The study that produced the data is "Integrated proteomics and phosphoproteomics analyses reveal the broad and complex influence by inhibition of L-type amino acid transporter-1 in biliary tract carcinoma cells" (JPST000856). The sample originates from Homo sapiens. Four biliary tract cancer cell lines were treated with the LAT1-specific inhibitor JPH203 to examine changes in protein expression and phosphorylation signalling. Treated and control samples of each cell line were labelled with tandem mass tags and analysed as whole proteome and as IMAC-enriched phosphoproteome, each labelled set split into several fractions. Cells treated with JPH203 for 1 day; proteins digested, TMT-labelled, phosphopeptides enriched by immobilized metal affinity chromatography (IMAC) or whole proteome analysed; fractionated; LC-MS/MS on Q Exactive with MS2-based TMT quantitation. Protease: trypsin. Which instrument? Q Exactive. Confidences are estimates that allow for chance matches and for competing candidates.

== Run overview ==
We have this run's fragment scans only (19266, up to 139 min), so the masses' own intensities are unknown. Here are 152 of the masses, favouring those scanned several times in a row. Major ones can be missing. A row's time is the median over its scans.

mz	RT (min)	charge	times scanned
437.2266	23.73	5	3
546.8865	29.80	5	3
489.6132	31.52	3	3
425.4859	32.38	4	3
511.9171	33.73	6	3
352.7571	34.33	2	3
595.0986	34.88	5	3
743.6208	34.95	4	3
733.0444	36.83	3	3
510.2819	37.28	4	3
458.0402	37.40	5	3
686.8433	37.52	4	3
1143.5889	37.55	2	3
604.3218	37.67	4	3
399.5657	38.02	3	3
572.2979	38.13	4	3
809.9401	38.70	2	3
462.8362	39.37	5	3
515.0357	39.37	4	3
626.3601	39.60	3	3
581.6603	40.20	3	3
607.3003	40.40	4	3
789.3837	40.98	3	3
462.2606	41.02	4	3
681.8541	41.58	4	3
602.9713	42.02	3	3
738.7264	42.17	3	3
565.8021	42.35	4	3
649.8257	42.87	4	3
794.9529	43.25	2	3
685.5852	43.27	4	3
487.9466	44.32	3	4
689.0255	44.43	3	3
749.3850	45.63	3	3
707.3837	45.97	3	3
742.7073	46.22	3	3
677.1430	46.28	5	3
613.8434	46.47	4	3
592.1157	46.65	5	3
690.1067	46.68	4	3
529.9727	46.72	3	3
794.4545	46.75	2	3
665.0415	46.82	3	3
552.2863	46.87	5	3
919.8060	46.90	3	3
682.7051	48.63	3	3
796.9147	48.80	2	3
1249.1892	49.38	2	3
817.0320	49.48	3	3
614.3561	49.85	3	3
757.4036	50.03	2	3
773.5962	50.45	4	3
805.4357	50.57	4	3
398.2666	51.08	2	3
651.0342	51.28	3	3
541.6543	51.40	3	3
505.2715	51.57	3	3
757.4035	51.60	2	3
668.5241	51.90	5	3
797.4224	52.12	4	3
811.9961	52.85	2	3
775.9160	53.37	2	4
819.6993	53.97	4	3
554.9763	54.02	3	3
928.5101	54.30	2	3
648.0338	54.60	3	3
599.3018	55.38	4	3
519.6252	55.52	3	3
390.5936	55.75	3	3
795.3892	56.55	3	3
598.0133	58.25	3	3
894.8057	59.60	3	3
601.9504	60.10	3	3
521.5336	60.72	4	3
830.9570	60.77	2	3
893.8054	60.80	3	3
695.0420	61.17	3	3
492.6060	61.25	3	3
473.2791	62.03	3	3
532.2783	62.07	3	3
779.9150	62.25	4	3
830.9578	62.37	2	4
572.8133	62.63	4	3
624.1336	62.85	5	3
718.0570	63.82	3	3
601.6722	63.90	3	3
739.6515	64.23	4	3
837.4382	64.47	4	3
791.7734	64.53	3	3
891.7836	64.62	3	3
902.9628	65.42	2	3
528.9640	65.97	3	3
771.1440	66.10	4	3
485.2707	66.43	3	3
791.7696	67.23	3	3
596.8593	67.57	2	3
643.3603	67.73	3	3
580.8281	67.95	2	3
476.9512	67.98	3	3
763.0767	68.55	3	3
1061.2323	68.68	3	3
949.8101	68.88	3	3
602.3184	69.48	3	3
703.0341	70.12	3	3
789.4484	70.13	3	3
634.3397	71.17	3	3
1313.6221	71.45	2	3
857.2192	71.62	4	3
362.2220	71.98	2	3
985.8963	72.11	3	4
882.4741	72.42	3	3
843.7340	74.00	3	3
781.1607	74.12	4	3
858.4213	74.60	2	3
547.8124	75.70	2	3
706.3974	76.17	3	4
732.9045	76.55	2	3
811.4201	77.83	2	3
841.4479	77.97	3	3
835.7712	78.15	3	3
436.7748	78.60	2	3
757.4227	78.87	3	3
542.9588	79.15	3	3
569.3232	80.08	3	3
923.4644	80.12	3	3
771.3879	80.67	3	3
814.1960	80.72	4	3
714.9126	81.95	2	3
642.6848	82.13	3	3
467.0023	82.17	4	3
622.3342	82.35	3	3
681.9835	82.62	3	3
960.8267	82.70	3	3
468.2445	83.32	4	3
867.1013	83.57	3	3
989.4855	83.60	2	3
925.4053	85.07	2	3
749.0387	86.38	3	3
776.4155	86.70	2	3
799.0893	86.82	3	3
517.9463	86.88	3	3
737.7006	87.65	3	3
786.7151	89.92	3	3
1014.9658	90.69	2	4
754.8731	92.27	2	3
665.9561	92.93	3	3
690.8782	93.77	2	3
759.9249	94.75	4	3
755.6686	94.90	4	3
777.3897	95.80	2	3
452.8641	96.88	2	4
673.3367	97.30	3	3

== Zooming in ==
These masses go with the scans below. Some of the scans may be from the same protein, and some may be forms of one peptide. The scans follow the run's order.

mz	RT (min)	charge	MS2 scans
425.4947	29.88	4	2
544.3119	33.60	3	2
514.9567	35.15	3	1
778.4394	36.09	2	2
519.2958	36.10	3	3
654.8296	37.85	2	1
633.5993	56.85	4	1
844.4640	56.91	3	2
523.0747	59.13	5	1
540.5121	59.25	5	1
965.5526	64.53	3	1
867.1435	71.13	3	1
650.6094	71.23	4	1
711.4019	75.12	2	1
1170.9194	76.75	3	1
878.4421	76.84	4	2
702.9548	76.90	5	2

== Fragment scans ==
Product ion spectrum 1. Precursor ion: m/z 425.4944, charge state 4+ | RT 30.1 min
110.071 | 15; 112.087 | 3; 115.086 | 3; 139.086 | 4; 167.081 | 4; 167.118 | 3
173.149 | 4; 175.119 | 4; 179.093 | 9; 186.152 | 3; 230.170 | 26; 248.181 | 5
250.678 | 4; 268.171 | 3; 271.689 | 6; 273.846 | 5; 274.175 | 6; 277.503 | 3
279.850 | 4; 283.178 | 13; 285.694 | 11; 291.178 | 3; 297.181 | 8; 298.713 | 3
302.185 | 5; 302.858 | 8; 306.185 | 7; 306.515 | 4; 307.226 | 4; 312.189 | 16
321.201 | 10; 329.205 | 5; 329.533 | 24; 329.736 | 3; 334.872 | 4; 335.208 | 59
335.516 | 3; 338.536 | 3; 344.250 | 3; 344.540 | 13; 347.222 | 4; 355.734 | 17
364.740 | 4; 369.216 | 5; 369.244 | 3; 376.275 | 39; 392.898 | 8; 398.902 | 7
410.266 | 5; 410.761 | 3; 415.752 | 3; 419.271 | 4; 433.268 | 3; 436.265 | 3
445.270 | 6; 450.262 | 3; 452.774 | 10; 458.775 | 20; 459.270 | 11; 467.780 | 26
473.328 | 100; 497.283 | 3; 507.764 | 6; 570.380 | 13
Assigned peaks: y2+ at 473.328, y1+ at 376.275, intact tag at 230.170, b6-H3PO4++ at 467.780, b4-H2O++ at 355.734, imm H at 110.071, y3+ at 570.380, y3++ at 285.694, b2++ at 271.689, b6-H2O++ at 507.764, b4++ at 364.740, b5++ at 433.268, imm R-NH3 at 112.087
Rank 1: [TMT6plex]-RRVSHS[Phospho]PPPK[TMT6plex] - probable; else [TMT6plex]-RRVS[Phospho]HSPPPK[TMT6plex] - unlikely
The doubt is over which residue is modified.
From: Serine/arginine repetitive matrix protein 1 (SRRM1, Q8IYB3)

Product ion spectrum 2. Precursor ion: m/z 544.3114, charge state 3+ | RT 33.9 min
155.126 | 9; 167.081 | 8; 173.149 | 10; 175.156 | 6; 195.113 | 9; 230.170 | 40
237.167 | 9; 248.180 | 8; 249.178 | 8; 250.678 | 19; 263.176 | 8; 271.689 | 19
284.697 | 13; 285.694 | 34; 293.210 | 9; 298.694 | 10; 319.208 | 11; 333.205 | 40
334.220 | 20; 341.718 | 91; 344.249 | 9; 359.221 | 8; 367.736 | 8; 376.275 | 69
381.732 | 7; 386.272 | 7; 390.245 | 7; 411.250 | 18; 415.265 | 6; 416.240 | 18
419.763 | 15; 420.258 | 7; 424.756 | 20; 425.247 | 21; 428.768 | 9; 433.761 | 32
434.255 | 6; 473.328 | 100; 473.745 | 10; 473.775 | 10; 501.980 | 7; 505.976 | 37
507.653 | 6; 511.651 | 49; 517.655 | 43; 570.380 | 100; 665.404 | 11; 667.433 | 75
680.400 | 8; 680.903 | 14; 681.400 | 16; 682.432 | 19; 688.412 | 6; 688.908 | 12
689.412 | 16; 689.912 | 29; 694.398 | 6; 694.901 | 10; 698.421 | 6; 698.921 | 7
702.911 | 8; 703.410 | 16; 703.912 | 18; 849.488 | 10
Assigned peaks: y2+ at 473.328, y3+ at 570.380, b4-H3PO4++ at 341.718, y4+ at 667.433, y1+ at 376.275, p-H3PO4+++ at 511.651, intact tag at 230.170, y3++ at 285.694, b6-H3PO4++ at 433.761, y4++ at 334.220, b4-H3PO4+ at 682.432, b2++ at 271.689, b6-H2O++ at 473.745, b3-NH3++ at 298.694, internal PP at 195.113, y2++ at 237.167, b2-NH3++ at 263.176, b5-H3PO4++ at 390.245, b1+ at 386.272
Rank 1: [TMT6plex]-RRAS[Phospho]PSPPPK[TMT6plex] - confident
From: Serine/arginine repetitive matrix protein 1 (SRRM1, Q8IYB3)

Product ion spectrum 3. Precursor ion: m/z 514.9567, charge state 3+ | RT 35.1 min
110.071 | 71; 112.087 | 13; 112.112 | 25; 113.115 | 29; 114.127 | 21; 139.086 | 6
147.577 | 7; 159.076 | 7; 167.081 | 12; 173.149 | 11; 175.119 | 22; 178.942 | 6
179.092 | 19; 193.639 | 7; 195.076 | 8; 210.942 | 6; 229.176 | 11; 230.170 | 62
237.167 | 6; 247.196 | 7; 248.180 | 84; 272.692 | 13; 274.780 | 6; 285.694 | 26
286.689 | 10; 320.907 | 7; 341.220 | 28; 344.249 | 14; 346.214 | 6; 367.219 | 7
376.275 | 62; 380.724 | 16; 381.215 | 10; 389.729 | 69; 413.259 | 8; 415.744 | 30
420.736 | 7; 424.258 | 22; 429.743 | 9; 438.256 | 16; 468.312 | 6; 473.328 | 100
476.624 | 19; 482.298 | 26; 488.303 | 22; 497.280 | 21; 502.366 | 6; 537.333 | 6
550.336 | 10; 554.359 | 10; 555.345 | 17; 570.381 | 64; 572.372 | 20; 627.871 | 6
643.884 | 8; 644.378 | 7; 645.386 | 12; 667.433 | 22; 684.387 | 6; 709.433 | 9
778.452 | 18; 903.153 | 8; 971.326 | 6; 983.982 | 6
Relative to scan 1, this peptide measures about 156.10 Da lighter. Recurring here: scan 1's y1+, y2+, y3+ and y3++. Moved by the same mass, divided by the ion's charge: scan 1's b2++ to 193.639 (b1++ here), b4++ to 286.689 (b3++ here).
Assigned peaks: y2+ at 473.328, imm H at 110.071, b5-H3PO4++ at 389.729, y3+ at 570.381, intact tag at 230.170, y1+ at 376.275, p-H3PO4+++ at 482.298, y3++ at 285.694, y4+ at 667.433, b3+ at 572.372, b5-H3PO4+ at 778.452, b3-NH3+ at 555.345, b6-H3PO4++ at 438.256, imm R-NH3 at 112.087, b3++ at 286.689, b3-H2O+ at 554.359, b4+ at 709.433, b1++ at 193.639, y2++ at 237.167, b4-H2O++ at 346.214, b2-NH3+ at 468.312
Rank 1: [TMT6plex]-RVSHS[Phospho]PPPK[TMT6plex] - confident
From: Serine/arginine repetitive matrix protein 1 (SRRM1, Q8IYB3)

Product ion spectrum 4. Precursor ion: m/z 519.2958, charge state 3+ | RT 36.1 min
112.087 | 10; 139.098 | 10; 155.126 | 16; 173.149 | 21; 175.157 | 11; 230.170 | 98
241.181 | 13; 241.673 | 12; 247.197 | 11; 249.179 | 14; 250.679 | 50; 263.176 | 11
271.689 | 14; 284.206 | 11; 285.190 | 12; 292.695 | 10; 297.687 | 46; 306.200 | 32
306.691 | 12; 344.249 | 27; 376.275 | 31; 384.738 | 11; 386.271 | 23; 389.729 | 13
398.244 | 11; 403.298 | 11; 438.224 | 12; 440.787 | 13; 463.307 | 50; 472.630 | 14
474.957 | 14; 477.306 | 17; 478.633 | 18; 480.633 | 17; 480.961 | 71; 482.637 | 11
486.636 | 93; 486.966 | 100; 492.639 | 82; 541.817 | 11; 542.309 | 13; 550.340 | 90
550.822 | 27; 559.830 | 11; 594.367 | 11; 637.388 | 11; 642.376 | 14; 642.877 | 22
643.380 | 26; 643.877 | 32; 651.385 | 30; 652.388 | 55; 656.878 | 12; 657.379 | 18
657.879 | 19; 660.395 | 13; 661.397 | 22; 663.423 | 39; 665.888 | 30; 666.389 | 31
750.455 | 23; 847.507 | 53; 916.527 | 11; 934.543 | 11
Assigned peaks: p-H3PO4+++ M+1 at 486.966, intact tag at 230.170, p-H3PO4+++ at 486.636, y3+ at 550.340, y6+ at 847.507, y2+ at 463.307, y4+ at 663.423, b3-H3PO4++ at 306.200, y1+ at 376.275, b1+ at 386.271, y5+ at 750.455, b2++ at 271.689, b5-H2O++ at 438.224, y7-H3PO4+ at 916.527, b5-H3PO4++ at 398.244, b8-H3PO4++ at 541.817, b2-NH3++ at 263.176, imm R-NH3 at 112.087
Rank 1: [TMT6plex]-RRS[Phospho]PSLSSK[TMT6plex] - confident
From: Serine/arginine repetitive matrix protein 1 (SRRM1, Q8IYB3)

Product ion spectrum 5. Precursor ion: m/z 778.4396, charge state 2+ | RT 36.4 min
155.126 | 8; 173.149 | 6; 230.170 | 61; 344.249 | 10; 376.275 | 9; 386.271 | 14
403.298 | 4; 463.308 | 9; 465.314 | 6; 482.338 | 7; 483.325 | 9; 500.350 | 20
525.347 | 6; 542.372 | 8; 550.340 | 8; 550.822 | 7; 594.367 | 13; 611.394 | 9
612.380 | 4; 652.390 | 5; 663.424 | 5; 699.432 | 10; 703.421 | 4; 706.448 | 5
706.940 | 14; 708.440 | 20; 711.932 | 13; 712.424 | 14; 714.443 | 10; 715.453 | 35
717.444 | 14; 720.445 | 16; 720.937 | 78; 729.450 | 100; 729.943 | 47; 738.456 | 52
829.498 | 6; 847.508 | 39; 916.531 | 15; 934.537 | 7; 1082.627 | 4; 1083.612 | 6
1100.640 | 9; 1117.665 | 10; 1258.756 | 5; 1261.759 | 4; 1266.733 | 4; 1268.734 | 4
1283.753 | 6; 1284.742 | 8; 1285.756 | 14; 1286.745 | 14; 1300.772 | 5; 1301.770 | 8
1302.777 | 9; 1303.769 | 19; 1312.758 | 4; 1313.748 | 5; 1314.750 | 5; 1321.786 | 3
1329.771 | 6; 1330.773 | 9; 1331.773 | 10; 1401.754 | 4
Same neutral mass as scan 4, in a different charge state and at about the same time. Shared peaks include scan 4's b1+, y1+, y2+, y3+, y4+ and y6+.
Assigned peaks: p-H3PO4++ at 729.450, intact tag at 230.170, y6+ at 847.508, b4-H3PO4+ at 708.440, y7-H3PO4+ at 916.531, b1+ at 386.271, b3-H3PO4+ at 611.394, y2+ at 463.308, y1+ at 376.275, y3+ at 550.340, b2+ at 542.372, y6-H2O+ at 829.498, b2-NH3+ at 525.347, y4+ at 663.424, b8-H3PO4+ at 1082.627
Rank 1: [TMT6plex]-RRS[Phospho]PSLSSK[TMT6plex] - probable; else [TMT6plex]-RRSPS[Phospho]LSSK[TMT6plex] - unlikely
The doubt is over which residue is modified.
From: Serine/arginine repetitive matrix protein 1 (SRRM1, Q8IYB3)

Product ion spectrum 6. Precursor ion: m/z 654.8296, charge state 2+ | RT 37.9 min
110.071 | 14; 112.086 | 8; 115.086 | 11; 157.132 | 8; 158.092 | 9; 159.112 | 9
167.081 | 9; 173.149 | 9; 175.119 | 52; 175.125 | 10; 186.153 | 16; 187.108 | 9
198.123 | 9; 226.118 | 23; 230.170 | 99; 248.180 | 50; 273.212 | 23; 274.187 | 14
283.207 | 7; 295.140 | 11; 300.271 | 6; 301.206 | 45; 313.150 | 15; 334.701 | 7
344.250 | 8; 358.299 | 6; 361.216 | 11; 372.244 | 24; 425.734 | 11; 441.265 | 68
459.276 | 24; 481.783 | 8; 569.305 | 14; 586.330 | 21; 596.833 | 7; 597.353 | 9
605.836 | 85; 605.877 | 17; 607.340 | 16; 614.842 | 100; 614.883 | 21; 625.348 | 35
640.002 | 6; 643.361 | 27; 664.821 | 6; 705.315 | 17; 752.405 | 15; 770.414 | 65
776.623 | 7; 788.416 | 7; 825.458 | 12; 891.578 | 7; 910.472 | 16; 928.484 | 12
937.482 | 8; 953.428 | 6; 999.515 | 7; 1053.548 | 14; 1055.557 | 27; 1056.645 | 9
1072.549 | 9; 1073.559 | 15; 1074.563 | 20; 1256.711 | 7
Assigned peaks: intact tag at 230.170, p-H3PO4++ at 605.836, b3-H3PO4+ at 441.265, y7+ at 770.414, y1+ at 175.119, b1+ at 301.206, b5-H3PO4+ at 625.348, b2+ at 372.244, internal PQ at 226.118, a1+ at 273.212, y5+ at 586.330, b5-H2O+ at 705.315, y9-H3PO4+ at 910.472, internal SPQ at 313.150, y7-H2O+ at 752.405, y2+ at 274.187, y5-NH3+ at 569.305, y3+ at 361.216, internal SPQ-H2O at 295.140, internal PQ-CO at 198.123, internal SV at 187.108, y1-NH3+ at 158.092, internal SV-CO at 159.112, imm R-NH3 at 112.086, a2+ at 344.250
Rank 1: [TMT6plex]-AAS[Phospho]PSPQSVR - probable; else [TMT6plex]-AASPS[Phospho]PQSVR - unlikely
The doubt is over which residue is modified.
From: Serine/arginine repetitive matrix protein 1 (SRRM1, Q8IYB3)

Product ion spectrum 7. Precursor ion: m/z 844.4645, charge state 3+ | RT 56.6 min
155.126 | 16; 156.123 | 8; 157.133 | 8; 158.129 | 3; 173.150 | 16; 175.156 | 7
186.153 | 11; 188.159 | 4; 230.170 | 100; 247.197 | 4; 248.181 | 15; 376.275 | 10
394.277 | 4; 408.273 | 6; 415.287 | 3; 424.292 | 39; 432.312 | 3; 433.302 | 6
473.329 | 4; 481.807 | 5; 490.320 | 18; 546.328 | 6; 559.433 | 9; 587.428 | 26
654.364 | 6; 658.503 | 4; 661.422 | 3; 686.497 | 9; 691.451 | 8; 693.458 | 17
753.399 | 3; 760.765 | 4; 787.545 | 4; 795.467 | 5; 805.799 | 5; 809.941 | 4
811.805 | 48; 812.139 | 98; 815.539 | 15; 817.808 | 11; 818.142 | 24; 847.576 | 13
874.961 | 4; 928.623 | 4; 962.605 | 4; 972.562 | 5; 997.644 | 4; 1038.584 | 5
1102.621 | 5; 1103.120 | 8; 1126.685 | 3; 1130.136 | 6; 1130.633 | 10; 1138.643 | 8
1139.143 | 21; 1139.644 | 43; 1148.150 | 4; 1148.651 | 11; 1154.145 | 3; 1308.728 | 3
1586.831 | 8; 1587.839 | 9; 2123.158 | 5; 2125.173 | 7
Assigned peaks: intact tag at 230.170, p-H3PO4+++ M+1 at 812.139, p-H3PO4+++ at 811.805, y4++ at 424.292, b1+ at 587.428, y3+ at 490.320, b3+ at 815.539, y4+ at 847.576, y1+ at 376.275, b10-H3PO4+ M+1 at 1587.839, a1+ at 559.433, b2+ at 686.497, b10-H3PO4+ at 1586.831, b3++ at 408.273, y8++ at 654.364, y6++ at 546.328, y5++ at 481.807, b4+ at 928.623, a3+ at 787.545, b5-H3PO4+ at 997.644, a2+ at 658.503, y5+ at 962.605, y11-H3PO4++ at 809.941, b6-H3PO4+ at 1126.685, y10-H3PO4++ at 753.399, y2-H2O+ at 415.287
Rank 1: [TMT6plex]-K[TMT6plex]VELS[Phospho]ESEEDK[TMT6plex]GGK[TMT6plex] - probable; else [TMT6plex]-K[TMT6plex]VELSES[Phospho]EEDK[TMT6plex]GGK[TMT6plex] - unlikely
The doubt is over which residue is modified.
From: Serine/arginine repetitive matrix protein 1 (SRRM1, Q8IYB3)

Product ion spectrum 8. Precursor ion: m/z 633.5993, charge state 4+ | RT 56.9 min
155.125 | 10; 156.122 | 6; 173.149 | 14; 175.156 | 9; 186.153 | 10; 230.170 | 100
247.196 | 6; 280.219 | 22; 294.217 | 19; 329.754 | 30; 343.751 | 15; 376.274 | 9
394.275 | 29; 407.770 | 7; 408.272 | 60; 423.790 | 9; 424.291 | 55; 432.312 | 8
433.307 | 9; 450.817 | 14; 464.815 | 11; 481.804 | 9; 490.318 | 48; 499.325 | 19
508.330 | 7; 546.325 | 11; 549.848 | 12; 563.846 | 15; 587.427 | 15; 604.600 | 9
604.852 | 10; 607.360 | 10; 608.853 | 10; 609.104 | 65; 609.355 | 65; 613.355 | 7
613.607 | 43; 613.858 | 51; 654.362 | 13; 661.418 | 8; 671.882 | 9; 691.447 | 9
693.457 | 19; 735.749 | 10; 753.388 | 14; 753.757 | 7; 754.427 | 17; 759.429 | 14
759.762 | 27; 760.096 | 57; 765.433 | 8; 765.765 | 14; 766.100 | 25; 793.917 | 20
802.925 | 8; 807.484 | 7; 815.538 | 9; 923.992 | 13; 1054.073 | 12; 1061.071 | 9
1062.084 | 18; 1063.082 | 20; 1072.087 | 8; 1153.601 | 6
The same neutral mass as scan 7, in a different charge state and at about the same time. Recurring here: scan 7's b3+, b3++, y1+, y3+, y4++, y5++, y6++ and y8++.
Assigned peaks: intact tag at 230.170, p-H3PO4++++ at 609.104, p-H3PO4++++ M+1 at 609.355, b3++ at 408.272, y4++ at 424.291, y3+ at 490.318, b10-H3PO4++ at 793.917, b1++ at 294.217, b5-H3PO4++ at 499.325, b1+ at 587.427, b2++ at 343.751, b6-H3PO4++ at 563.846, y10-H3PO4++ at 753.388, y8++ at 654.362, y13-H3PO4++ at 923.992, y6++ at 546.325, b4++ at 464.815, b7-H3PO4++ at 607.360, y1+ at 376.274, y5++ at 481.804, b3+ at 815.538, b8-H3PO4++ at 671.882
Rank 1: [TMT6plex]-K[TMT6plex]VELS[Phospho]ESEEDK[TMT6plex]GGK[TMT6plex] - confident
From: Serine/arginine repetitive matrix protein 1 (SRRM1, Q8IYB3)

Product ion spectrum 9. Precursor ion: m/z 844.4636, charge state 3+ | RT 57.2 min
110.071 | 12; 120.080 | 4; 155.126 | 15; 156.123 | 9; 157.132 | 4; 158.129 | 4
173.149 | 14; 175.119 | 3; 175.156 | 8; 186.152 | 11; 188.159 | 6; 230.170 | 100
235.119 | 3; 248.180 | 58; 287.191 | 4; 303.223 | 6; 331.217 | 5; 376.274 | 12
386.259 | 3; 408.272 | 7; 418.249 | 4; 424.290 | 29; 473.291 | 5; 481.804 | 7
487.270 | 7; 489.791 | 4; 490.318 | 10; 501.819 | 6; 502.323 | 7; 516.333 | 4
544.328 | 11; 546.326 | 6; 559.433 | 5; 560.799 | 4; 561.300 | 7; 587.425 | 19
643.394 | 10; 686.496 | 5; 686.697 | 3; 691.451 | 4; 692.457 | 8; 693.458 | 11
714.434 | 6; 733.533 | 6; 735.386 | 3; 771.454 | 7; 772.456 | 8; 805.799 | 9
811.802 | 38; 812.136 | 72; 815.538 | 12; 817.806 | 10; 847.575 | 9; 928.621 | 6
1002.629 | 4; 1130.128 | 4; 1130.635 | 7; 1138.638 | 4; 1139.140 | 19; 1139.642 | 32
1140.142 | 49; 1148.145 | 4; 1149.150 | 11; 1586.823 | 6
Same neutral mass as scan 8, at another charge and at about the same time. Shared peaks include scan 8's b1+, b3+, b3++, y1+, y3+, y4++, y5++ and y6++.
Assigned peaks: intact tag at 230.170, p-H3PO4+++ M+1 at 812.136, p-H3PO4+++ at 811.802, y4++ at 424.290, b1+ at 587.425, y1+ at 376.274, b3+ at 815.538, y3+ at 490.318, y4+ at 847.575, b3++ at 408.272, y5++ at 481.804, b10-H3PO4+ at 1586.823, y6++ at 546.326, b4+ at 928.621, b2+ at 686.496, a1+ at 559.433, y3-NH3+ at 473.291
Rank 1: [TMT6plex]-K[TMT6plex]VELS[Phospho]ESEEDK[TMT6plex]GGK[TMT6plex] - possible; else [TMT6plex]-K[TMT6plex]VELSES[Phospho]EEDK[TMT6plex]GGK[TMT6plex] - possible
The doubt is over which residue is modified.
From: Serine/arginine repetitive matrix protein 1 (SRRM1, Q8IYB3)

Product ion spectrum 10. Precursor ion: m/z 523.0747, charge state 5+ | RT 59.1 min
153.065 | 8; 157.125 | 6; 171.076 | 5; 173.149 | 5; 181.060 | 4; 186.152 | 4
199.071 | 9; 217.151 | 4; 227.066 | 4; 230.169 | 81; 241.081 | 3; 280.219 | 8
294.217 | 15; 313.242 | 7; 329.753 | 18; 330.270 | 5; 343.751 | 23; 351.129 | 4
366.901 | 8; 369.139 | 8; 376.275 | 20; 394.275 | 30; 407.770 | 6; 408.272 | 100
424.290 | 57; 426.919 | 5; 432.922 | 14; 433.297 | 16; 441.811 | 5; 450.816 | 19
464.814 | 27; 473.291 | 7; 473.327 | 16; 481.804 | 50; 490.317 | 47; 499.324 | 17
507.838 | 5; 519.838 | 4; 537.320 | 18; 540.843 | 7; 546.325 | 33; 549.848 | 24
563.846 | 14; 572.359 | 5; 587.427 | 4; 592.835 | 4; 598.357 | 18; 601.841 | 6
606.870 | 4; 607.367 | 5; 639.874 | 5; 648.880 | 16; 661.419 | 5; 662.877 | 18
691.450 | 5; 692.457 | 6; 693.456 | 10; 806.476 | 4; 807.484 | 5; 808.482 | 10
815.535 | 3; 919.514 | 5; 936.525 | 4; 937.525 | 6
Relative to scan 7, the neutral mass is about 79.97 Da heavier. The peaks in common include scan 7's b1+, b3+, b3++, y1+, y3+, y4++, y5++ and y6++.
Assigned peaks: b3++ at 408.272, intact tag at 230.169, y4++ at 424.290, y5++ at 481.804, y3+ at 490.317, y6++ at 546.325, b4++ at 464.814, b2++ at 343.751, y1+ at 376.275, y6-H2O++ at 537.320, b5-H3PO4++ at 499.324, y2+ at 433.297, b1++ at 294.217, b6-H3PO4++ at 563.846, y3-NH3+ at 473.291, y7-H2O++ at 601.841, y2++ at 217.151, b1+ at 587.427, b3+ at 815.535
Rank 1: [TMT6plex]-K[TMT6plex]VELS[Phospho]ES[Phospho]EEDK[TMT6plex]GGK[TMT6plex] - confident
From: Serine/arginine repetitive matrix protein 1 (SRRM1, Q8IYB3)

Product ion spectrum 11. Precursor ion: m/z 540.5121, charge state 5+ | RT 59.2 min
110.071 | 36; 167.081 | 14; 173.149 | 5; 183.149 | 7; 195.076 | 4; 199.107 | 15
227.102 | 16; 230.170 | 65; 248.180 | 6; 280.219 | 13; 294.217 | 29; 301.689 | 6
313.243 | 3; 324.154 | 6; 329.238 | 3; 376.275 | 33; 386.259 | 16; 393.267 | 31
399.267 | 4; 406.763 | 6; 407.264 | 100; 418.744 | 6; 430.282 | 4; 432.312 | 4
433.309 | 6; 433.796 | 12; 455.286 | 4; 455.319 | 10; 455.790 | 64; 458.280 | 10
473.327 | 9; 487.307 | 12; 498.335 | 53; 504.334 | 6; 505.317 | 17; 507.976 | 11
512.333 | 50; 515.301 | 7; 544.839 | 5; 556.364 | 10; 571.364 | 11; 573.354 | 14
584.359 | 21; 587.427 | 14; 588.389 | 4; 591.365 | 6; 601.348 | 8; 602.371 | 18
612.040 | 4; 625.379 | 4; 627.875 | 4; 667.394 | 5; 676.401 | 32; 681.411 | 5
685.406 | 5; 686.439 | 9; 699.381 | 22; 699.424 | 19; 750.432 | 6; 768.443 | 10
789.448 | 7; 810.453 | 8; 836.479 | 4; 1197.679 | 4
Assigned peaks: b3++ at 407.264, intact tag at 230.170, b4++ at 455.790, b5++ at 512.333, y1+ at 376.275, y8-H3PO4++ at 676.401, b1++ at 294.217, y3-H2O+ at 584.359, y3+ at 602.371, y2+ at 505.317, internal PE at 227.102, internal PE-CO at 199.107, b1+ at 587.427, y2-H2O+ at 487.307, internal PK[TMT6plex] at 455.319, y5-H3PO4+ at 768.443, internal PEPK[TMT6plex]E at 810.453, y10-H3PO4++ at 789.448, internal PEP at 324.154, y3++ at 301.689, internal PEPK[TMT6plex] at 681.411, b7++ at 625.379, y7-H3PO4++ at 627.875
Rank 1: [TMT6plex]-K[TMT6plex]PEPIPEPK[TMT6plex]EPS[Phospho]PEK[TMT6plex] - likely; else [TMT6plex]-K[TMT6plex]PEPIPEPK[TMT6plex]ES[Phospho]PPEK[TMT6plex] - unlikely
The order of two neighbouring residues is in doubt.
From: Serine/arginine repetitive matrix protein 1 (SRRM1, Q8IYB3), if the peptide is right

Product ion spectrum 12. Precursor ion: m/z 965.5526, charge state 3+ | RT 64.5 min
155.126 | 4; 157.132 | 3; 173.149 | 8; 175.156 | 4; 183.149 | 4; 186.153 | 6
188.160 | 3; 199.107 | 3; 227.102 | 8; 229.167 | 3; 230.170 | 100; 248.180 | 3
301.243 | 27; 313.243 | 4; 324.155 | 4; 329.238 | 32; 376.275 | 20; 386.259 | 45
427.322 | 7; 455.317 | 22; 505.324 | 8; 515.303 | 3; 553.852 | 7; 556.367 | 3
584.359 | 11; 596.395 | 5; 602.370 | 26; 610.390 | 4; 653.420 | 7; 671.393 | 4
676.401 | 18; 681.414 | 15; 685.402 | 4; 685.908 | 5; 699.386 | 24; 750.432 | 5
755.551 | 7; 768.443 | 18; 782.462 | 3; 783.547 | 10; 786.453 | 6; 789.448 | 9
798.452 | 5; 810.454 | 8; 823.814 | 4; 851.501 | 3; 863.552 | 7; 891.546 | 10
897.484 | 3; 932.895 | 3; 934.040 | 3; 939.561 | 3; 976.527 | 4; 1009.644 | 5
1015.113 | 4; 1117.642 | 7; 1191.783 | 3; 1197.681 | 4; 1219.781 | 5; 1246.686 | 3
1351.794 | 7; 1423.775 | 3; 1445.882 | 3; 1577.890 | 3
Assigned peaks: intact tag at 230.170, b1+ at 329.238, a1+ at 301.243, y3+ at 602.370, y1+ at 376.275, y5-H3PO4+ at 768.443, y8-H3PO4++ at 676.401, internal PK[TMT6plex]PE at 681.414, y3-H2O+ at 584.359, internal PK[TMT6plex]PEPI at 891.546, b3+ at 783.547, y10-H3PO4++ at 789.448, internal PEPK[TMT6plex]E at 810.454, y2+ at 505.324, b6++ at 553.852, a3+ at 755.551, y8-H3PO4+ at 1351.794, b7+ at 1219.781, b5+ at 1009.644, b7++ at 610.390, b12++ at 1015.113, internal PEP at 324.155, y4-H3PO4+ at 671.393, b9+ at 1445.882, a7+ at 1191.783, y6-H3PO4+ at 897.484, p-H3PO4+++ at 932.895, y10-H3PO4+ at 1577.890
Rank 1: [TMT6plex]-VPK[TMT6plex]PEPIPEPK[TMT6plex]EPS[Phospho]PEK[TMT6plex] - confident
From: Serine/arginine repetitive matrix protein 1 (SRRM1, Q8IYB3)

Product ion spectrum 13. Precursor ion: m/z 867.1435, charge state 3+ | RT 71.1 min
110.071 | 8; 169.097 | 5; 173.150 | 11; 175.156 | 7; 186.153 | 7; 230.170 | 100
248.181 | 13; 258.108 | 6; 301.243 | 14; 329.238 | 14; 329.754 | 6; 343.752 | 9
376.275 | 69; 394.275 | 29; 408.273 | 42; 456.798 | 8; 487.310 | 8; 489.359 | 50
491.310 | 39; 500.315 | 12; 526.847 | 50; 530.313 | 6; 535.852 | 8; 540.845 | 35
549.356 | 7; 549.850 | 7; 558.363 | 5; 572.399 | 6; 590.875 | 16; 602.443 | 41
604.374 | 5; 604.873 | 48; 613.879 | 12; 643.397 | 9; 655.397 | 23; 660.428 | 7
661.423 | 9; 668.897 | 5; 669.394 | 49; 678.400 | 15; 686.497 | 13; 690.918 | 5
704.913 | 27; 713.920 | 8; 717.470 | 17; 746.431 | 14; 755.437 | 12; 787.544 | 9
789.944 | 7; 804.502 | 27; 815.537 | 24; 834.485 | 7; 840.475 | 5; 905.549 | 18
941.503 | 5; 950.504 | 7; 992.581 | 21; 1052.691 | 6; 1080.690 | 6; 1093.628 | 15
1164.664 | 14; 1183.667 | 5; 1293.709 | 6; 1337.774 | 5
Assigned peaks: intact tag at 230.170, y1+ at 376.275, y2+ at 489.359, b8-H3PO4++ at 669.394, b7-H3PO4++ at 604.873, b3++ at 408.273, y3+ at 602.443, b5-H3PO4++ at 491.310, b6-H3PO4++ at 540.845, b9-H3PO4++ at 704.913, y5+ at 804.502, b3+ at 815.537, y7+ at 992.581, y6+ at 905.549, y4+ at 717.470, y8+ at 1093.628, y9+ at 1164.664, a1+ at 301.243, b1+ at 329.238, b2+ at 686.497, b10-H3PO4++ at 755.437, b2++ at 343.752, a3+ at 787.544, b4++ at 456.798, internal K[TMT6plex]E at 487.310, p-H3PO4+++ at 834.485, b14-H3PO4++ at 950.504, y10+ at 1293.709, internal QE at 258.108, b6-H3PO4+ at 1080.690, b8-H3PO4+ at 1337.774
Rank 1: [TMT6plex]-VK[TMT6plex]EPS[Phospho]VQEATSTSDILK[TMT6plex] - confident
From: Serine/arginine repetitive matrix protein 1 (SRRM1, Q8IYB3)

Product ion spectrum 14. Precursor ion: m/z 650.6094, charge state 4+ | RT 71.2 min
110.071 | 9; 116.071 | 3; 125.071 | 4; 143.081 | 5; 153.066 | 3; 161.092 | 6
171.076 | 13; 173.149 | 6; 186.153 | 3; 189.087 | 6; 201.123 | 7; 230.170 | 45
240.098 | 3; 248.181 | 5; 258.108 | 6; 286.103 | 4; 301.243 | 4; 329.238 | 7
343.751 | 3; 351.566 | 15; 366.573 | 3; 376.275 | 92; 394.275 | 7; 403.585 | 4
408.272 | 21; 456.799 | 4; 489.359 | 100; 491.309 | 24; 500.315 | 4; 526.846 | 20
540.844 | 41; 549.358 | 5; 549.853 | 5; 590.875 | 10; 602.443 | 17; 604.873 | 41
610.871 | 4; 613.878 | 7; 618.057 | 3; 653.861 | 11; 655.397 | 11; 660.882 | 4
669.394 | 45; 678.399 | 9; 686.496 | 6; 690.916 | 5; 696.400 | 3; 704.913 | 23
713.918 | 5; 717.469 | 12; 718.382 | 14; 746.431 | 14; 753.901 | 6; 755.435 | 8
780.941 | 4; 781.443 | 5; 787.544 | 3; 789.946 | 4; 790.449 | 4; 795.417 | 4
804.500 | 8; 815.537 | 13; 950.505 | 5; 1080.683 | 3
Same neutral mass as scan 13, at another charge and at about the same time. Shared peaks include scan 13's b3+, b3++, b4++, y1+, y2+, y3+, y4+ and y5+.
Assigned peaks: y2+ at 489.359, y1+ at 376.275, b8-H3PO4++ at 669.394, intact tag at 230.170, b6-H3PO4++ at 540.844, b7-H3PO4++ at 604.873, b5-H3PO4++ at 491.309, b9-H3PO4++ at 704.913, b3++ at 408.272, y3+ at 602.443, b8++ at 718.382, internal TS-H2O at 171.076, b3+ at 815.537, y4+ at 717.469, b7++ at 653.861, b10-H3PO4++ at 755.435, y5+ at 804.500, b1+ at 329.238, b9++ at 753.901, internal TS at 189.087, b2+ at 686.496, internal QE at 258.108, internal TS-CO at 161.092, b14-H3PO4++ at 950.505, b10-H2O++ at 795.417, b4++ at 456.799, a1+ at 301.243, b2++ at 343.751, internal QE-H2O at 240.098, a3+ at 787.544, b6-H3PO4+ at 1080.683
Rank 1: [TMT6plex]-VK[TMT6plex]EPS[Phospho]VQEATSTSDILK[TMT6plex] - confident
From: Serine/arginine repetitive matrix protein 1 (SRRM1, Q8IYB3)

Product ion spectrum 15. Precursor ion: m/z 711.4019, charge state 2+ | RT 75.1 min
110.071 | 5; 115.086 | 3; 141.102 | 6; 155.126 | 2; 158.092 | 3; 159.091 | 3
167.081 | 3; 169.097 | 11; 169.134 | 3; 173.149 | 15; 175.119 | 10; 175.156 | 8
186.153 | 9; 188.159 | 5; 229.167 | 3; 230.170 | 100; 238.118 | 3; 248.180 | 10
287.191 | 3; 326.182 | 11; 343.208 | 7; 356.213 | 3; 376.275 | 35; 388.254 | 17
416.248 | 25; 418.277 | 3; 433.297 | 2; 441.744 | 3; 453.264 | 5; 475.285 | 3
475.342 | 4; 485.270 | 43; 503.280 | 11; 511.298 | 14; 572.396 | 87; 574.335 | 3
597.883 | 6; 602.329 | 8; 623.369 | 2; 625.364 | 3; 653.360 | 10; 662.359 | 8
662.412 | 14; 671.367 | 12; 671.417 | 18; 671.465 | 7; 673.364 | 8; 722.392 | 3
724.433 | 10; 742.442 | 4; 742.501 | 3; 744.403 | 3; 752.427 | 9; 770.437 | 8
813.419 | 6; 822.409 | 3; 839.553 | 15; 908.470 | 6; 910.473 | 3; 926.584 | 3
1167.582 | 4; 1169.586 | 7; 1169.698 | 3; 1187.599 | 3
Assigned peaks: intact tag at 230.170, y3+ at 572.396, b2-H3PO4+ at 485.270, y1+ at 376.275, b1+ at 416.248, a1+ at 388.254, y6+ at 839.553, p-H3PO4++ at 662.412, internal PA at 169.097, b4-H3PO4+ at 653.360, b5-H3PO4+ at 752.427, y4+ at 671.465, internal PA-CO at 141.102, y2+ at 475.342, imm W at 159.091, y5+ at 742.501
Rank 1: [TMT6plex]-WS[Phospho]PAVPVK[TMT6plex] - confident
From: Serine/arginine repetitive matrix protein 1 (SRRM1, Q8IYB3)

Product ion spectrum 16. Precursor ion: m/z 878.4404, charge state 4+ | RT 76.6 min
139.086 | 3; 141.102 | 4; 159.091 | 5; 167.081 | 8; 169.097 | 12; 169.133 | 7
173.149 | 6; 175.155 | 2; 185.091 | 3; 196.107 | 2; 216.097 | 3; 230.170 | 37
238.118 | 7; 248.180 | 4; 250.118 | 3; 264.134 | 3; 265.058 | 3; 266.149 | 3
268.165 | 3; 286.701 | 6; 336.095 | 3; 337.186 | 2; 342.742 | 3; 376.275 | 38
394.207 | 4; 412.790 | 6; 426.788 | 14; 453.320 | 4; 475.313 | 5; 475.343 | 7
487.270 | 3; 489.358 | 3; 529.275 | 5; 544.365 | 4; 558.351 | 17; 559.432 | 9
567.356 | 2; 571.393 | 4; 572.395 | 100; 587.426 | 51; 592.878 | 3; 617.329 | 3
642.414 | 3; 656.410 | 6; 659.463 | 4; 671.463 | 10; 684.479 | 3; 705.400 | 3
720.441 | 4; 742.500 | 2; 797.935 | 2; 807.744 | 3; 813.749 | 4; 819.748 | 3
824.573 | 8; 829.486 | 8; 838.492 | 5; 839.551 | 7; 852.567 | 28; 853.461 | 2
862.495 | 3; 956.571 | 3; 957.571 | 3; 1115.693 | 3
Assigned peaks: y3+ at 572.395, b1+ at 587.426, y1+ at 376.275, intact tag at 230.170, b4+ at 852.567, b7-H3PO4++ at 558.351, b4++ at 426.788, internal PA at 169.097, y4+ at 671.463, a1+ at 559.432, internal PS-H2O at 167.081, a4+ at 824.573, y2+ at 475.343, y6+ at 839.551, y3++ at 286.701, b9-H3PO4++ at 656.410, imm W at 159.091, b5++ at 475.313, b10-H3PO4++ at 720.441, internal PA-CO at 141.102, internal S[Phospho]PA at 336.095, internal PPA at 266.149, b2+ at 684.479, b2++ at 342.742, b9++ at 705.400, internal PAV at 268.165, internal PS[Phospho] at 265.058, internal QS at 216.097, b7-H3PO4+ at 1115.693, internal PS at 185.091, y5+ at 742.500
Rank 1: [TMT6plex]-K[TMT6plex]PPAPPS[Phospho]PVQSQS[Phospho]PSTNWS[Phospho]PAVPVK[TMT6plex] - possible; else [TMT6plex]-K[TMT6plex]PPAPPS[Phospho]PVQSQSPS[Phospho]TNWS[Phospho]PAVPVK[TMT6plex] - unlikely; else [TMT6plex]-K[TMT6plex]PPAPPS[Phospho]PVQSQSPST[Phospho]NWS[Phospho]PAVPVK[TMT6plex] - unlikely; else [TMT6plex]-K[TMT6plex]PPAPPS[Phospho]PVQSQS[Phospho]PS[Phospho]TNWSPAVPVK[TMT6plex] - unlikely
The doubt is over which residue is modified.
From: Serine/arginine repetitive matrix protein 1 (SRRM1, Q8IYB3), if the peptide is right

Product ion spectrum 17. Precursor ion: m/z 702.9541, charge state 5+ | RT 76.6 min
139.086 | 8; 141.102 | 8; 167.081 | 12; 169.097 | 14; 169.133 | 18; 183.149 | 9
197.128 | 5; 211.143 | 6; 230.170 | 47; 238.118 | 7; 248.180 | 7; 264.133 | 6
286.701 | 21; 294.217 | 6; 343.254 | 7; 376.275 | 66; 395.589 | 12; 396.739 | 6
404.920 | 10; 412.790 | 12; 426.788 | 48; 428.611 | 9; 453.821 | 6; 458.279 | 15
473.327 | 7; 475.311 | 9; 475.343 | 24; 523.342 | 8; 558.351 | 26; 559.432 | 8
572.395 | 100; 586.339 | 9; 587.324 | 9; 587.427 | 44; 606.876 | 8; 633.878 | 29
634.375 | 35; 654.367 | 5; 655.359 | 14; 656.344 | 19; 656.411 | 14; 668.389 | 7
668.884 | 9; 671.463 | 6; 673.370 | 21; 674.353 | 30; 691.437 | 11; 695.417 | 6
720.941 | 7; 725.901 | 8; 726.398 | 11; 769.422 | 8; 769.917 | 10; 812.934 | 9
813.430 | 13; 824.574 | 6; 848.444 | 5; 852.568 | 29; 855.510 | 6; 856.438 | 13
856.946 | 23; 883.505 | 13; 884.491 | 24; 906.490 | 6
Assigned peaks: y3+ at 572.395, y1+ at 376.275, b4++ at 426.788, intact tag at 230.170, b1+ at 587.427, b4+ at 852.568, b7-H3PO4++ at 558.351, y2+ at 475.343, y3++ at 286.701, internal PV-CO at 169.133, internal PA at 169.097, b9-H3PO4++ at 656.411, b5++ at 475.311, internal PA-CO at 141.102, a1+ at 559.432, b8-H3PO4++ at 606.876, b10++ at 769.422, b1++ at 294.217, a4+ at 824.574, y4+ at 671.463, internal PV at 197.128
Rank 1: [TMT6plex]-K[TMT6plex]PPAPPS[Phospho]PVQSQS[Phospho]PSTNWS[Phospho]PAVPVK[TMT6plex] - possible; else [TMT6plex]-K[TMT6plex]PPAPPS[Phospho]PVQSQS[Phospho]PS[Phospho]TNWSPAVPVK[TMT6plex] - unlikely; else [TMT6plex]-K[TMT6plex]PPAPPS[Phospho]PVQSQSPS[Phospho]TNWS[Phospho]PAVPVK[TMT6plex] - unlikely; else [TMT6plex]-K[TMT6plex]PPAPPS[Phospho]PVQSQS[Phospho]PST[Phospho]NWSPAVPVK[TMT6plex] - unlikely
The doubt is over which residue is modified.
From: Serine/arginine repetitive matrix protein 1 (SRRM1, Q8IYB3), if the peptide is right

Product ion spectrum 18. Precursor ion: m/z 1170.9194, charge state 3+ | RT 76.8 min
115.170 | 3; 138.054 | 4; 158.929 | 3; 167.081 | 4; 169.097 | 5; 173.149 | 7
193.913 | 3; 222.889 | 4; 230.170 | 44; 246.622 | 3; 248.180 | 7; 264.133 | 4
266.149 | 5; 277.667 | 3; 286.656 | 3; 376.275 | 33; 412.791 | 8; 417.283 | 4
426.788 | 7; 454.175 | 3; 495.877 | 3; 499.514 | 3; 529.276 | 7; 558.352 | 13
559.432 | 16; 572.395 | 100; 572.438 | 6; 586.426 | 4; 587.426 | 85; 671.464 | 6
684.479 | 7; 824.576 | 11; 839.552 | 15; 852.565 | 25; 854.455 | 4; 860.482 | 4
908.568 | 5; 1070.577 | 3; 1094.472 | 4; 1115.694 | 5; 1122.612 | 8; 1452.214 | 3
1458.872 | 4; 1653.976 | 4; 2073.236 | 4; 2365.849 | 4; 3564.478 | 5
Assigned peaks: y3+ at 572.395, b1+ at 587.426, intact tag at 230.170, y1+ at 376.275, b4+ at 852.565, a1+ at 559.432, y6+ at 839.552, b7-H3PO4++ at 558.352, a4+ at 824.576, b4++ at 426.788, b2+ at 684.479, y4+ at 671.464, internal PA at 169.097, internal PPA at 266.149, b7-H3PO4+ at 1115.694, y7-H3PO4+ at 908.568
Rank 1: [TMT6plex]-K[TMT6plex]PPAPPS[Phospho]PVQSQS[Phospho]PSTNWS[Phospho]PAVPVK[TMT6plex] - possible; else [TMT6plex]-K[TMT6plex]PPAPPS[Phospho]PVQSQSPS[Phospho]TNWS[Phospho]PAVPVK[TMT6plex] - unlikely; else [TMT6plex]-K[TMT6plex]PPAPPS[Phospho]PVQS[Phospho]QSPSTNWS[Phospho]PAVPVK[TMT6plex] - unlikely; else [TMT6plex]-K[TMT6plex]PPAPPS[Phospho]PVQSQSPST[Phospho]NWS[Phospho]PAVPVK[TMT6plex] - unlikely
The doubt is over which residue is modified.
From: Serine/arginine repetitive matrix protein 1 (SRRM1, Q8IYB3)

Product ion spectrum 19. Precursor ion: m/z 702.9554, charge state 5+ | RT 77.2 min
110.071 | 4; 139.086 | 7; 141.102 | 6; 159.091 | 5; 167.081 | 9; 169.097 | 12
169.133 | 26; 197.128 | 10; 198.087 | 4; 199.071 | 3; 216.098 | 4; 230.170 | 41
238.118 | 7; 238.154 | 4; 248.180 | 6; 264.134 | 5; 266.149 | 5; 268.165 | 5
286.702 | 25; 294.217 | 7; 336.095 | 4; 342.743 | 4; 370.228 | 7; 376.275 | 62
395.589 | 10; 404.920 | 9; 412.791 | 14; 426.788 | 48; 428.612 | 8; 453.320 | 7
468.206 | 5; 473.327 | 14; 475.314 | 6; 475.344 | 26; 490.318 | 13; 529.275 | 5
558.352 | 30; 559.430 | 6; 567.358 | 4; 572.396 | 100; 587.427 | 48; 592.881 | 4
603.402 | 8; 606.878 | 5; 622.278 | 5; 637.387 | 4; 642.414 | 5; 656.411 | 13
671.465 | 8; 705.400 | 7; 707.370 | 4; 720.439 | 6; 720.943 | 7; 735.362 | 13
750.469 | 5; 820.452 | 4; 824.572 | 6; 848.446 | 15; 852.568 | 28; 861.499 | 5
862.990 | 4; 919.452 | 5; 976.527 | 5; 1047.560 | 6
Compared with scan 15, the neutral mass is about 2088.95 Da heavier. Shared peaks include that scan's y1+, y2+, y3+ and y4+.
Assigned peaks: y3+ at 572.396, y1+ at 376.275, b1+ at 587.427, b4++ at 426.788, intact tag at 230.170, b7-H3PO4++ at 558.352, b4+ at 852.568, y2+ at 475.344, internal PV-CO at 169.133, y3++ at 286.702, b9-H3PO4++ at 656.411, internal PA at 169.097, internal PV at 197.128, y4+ at 671.465, b1++ at 294.217, b10-H3PO4++ M+1 at 720.943, b9++ at 705.400, b5++ at 475.314, internal PA-CO at 141.102, a4+ at 824.572, b10-H3PO4++ at 720.439, a1+ at 559.430, b8-H3PO4++ at 606.878, internal PPA at 266.149, internal PAV at 268.165, imm W at 159.091, internal S[Phospho]PA at 336.095, internal QS at 216.098, b2++ at 342.743, internal QS-H2O at 198.087
Rank 1: [TMT6plex]-K[TMT6plex]PPAPPS[Phospho]PVQSQS[Phospho]PSTNWS[Phospho]PAVPVK[TMT6plex] - possible; else [TMT6plex]-K[TMT6plex]PPAPPS[Phospho]PVQSQSPS[Phospho]TNWS[Phospho]PAVPVK[TMT6plex] - unlikely; else [TMT6plex]-K[TMT6plex]PPAPPS[Phospho]PVQSQSPST[Phospho]NWS[Phospho]PAVPVK[TMT6plex] - unlikely; else [TMT6plex]-K[TMT6plex]PPAPPS[Phospho]PVQS[Phospho]QSPSTNWS[Phospho]PAVPVK[TMT6plex] - unlikely
The doubt is over which residue is modified.
From: Serine/arginine repetitive matrix protein 1 (SRRM1, Q8IYB3), if the peptide is right

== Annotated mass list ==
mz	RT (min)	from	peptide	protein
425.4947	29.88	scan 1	[TMT6plex]-RRVSHS[Phospho]PPPK[TMT6plex] (site uncertain)	SRRM1
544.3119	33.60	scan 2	[TMT6plex]-RRAS[Phospho]PSPPPK[TMT6plex]	SRRM1
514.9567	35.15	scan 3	[TMT6plex]-RVSHS[Phospho]PPPK[TMT6plex]	SRRM1
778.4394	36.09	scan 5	[TMT6plex]-RRS[Phospho]PSLSSK[TMT6plex] (site uncertain)	SRRM1
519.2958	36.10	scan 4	[TMT6plex]-RRS[Phospho]PSLSSK[TMT6plex]	SRRM1
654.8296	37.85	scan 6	[TMT6plex]-AAS[Phospho]PSPQSVR (site uncertain)	SRRM1
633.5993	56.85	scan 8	[TMT6plex]-K[TMT6plex]VELS[Phospho]ESEEDK[TMT6plex]GGK[TMT6plex]	SRRM1
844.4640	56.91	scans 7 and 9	[TMT6plex]-K[TMT6plex]VELS[Phospho]ESEEDK[TMT6plex]GGK[TMT6plex] (site uncertain)	SRRM1
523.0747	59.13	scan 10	[TMT6plex]-K[TMT6plex]VELS[Phospho]ES[Phospho]EEDK[TMT6plex]GGK[TMT6plex]	SRRM1
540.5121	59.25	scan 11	[TMT6plex]-K[TMT6plex]PEPIPEPK[TMT6plex]EPS[Phospho]PEK[TMT6plex] (uncertain)	SRRM1, if the peptide is right
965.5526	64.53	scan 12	[TMT6plex]-VPK[TMT6plex]PEPIPEPK[TMT6plex]EPS[Phospho]PEK[TMT6plex]	SRRM1
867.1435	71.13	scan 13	[TMT6plex]-VK[TMT6plex]EPS[Phospho]VQEATSTSDILK[TMT6plex]	SRRM1
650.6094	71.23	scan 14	[TMT6plex]-VK[TMT6plex]EPS[Phospho]VQEATSTSDILK[TMT6plex]	SRRM1
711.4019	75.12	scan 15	[TMT6plex]-WS[Phospho]PAVPVK[TMT6plex]	SRRM1
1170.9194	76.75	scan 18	[TMT6plex]-K[TMT6plex]PPAPPS[Phospho]PVQSQS[Phospho]PSTNWS[Phospho]PAVPVK[TMT6plex] (site uncertain)	SRRM1
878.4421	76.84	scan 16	[TMT6plex]-K[TMT6plex]PPAPPS[Phospho]PVQSQS[Phospho]PSTNWS[Phospho]PAVPVK[TMT6plex] (only a guess)	SRRM1, if the peptide is right
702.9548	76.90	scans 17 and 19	[TMT6plex]-K[TMT6plex]PPAPPS[Phospho]PVQSQS[Phospho]PSTNWS[Phospho]PAVPVK[TMT6plex] (uncertain)	SRRM1, if the peptide is right

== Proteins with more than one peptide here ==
- Scans 1, 2, 3, 4, 5, 6, 7, 8, 9, 10, 12, 13, 14, 15 and 18: 10 peptides of Serine/arginine repetitive matrix protein 1 (SRRM1, Q8IYB3). These scans cover residues 230-263, 459-472, 623-642, 651-659, 736-745 and 763-787 of its 904 residues. Scans 11, 16, 17 and 19 may belong here too.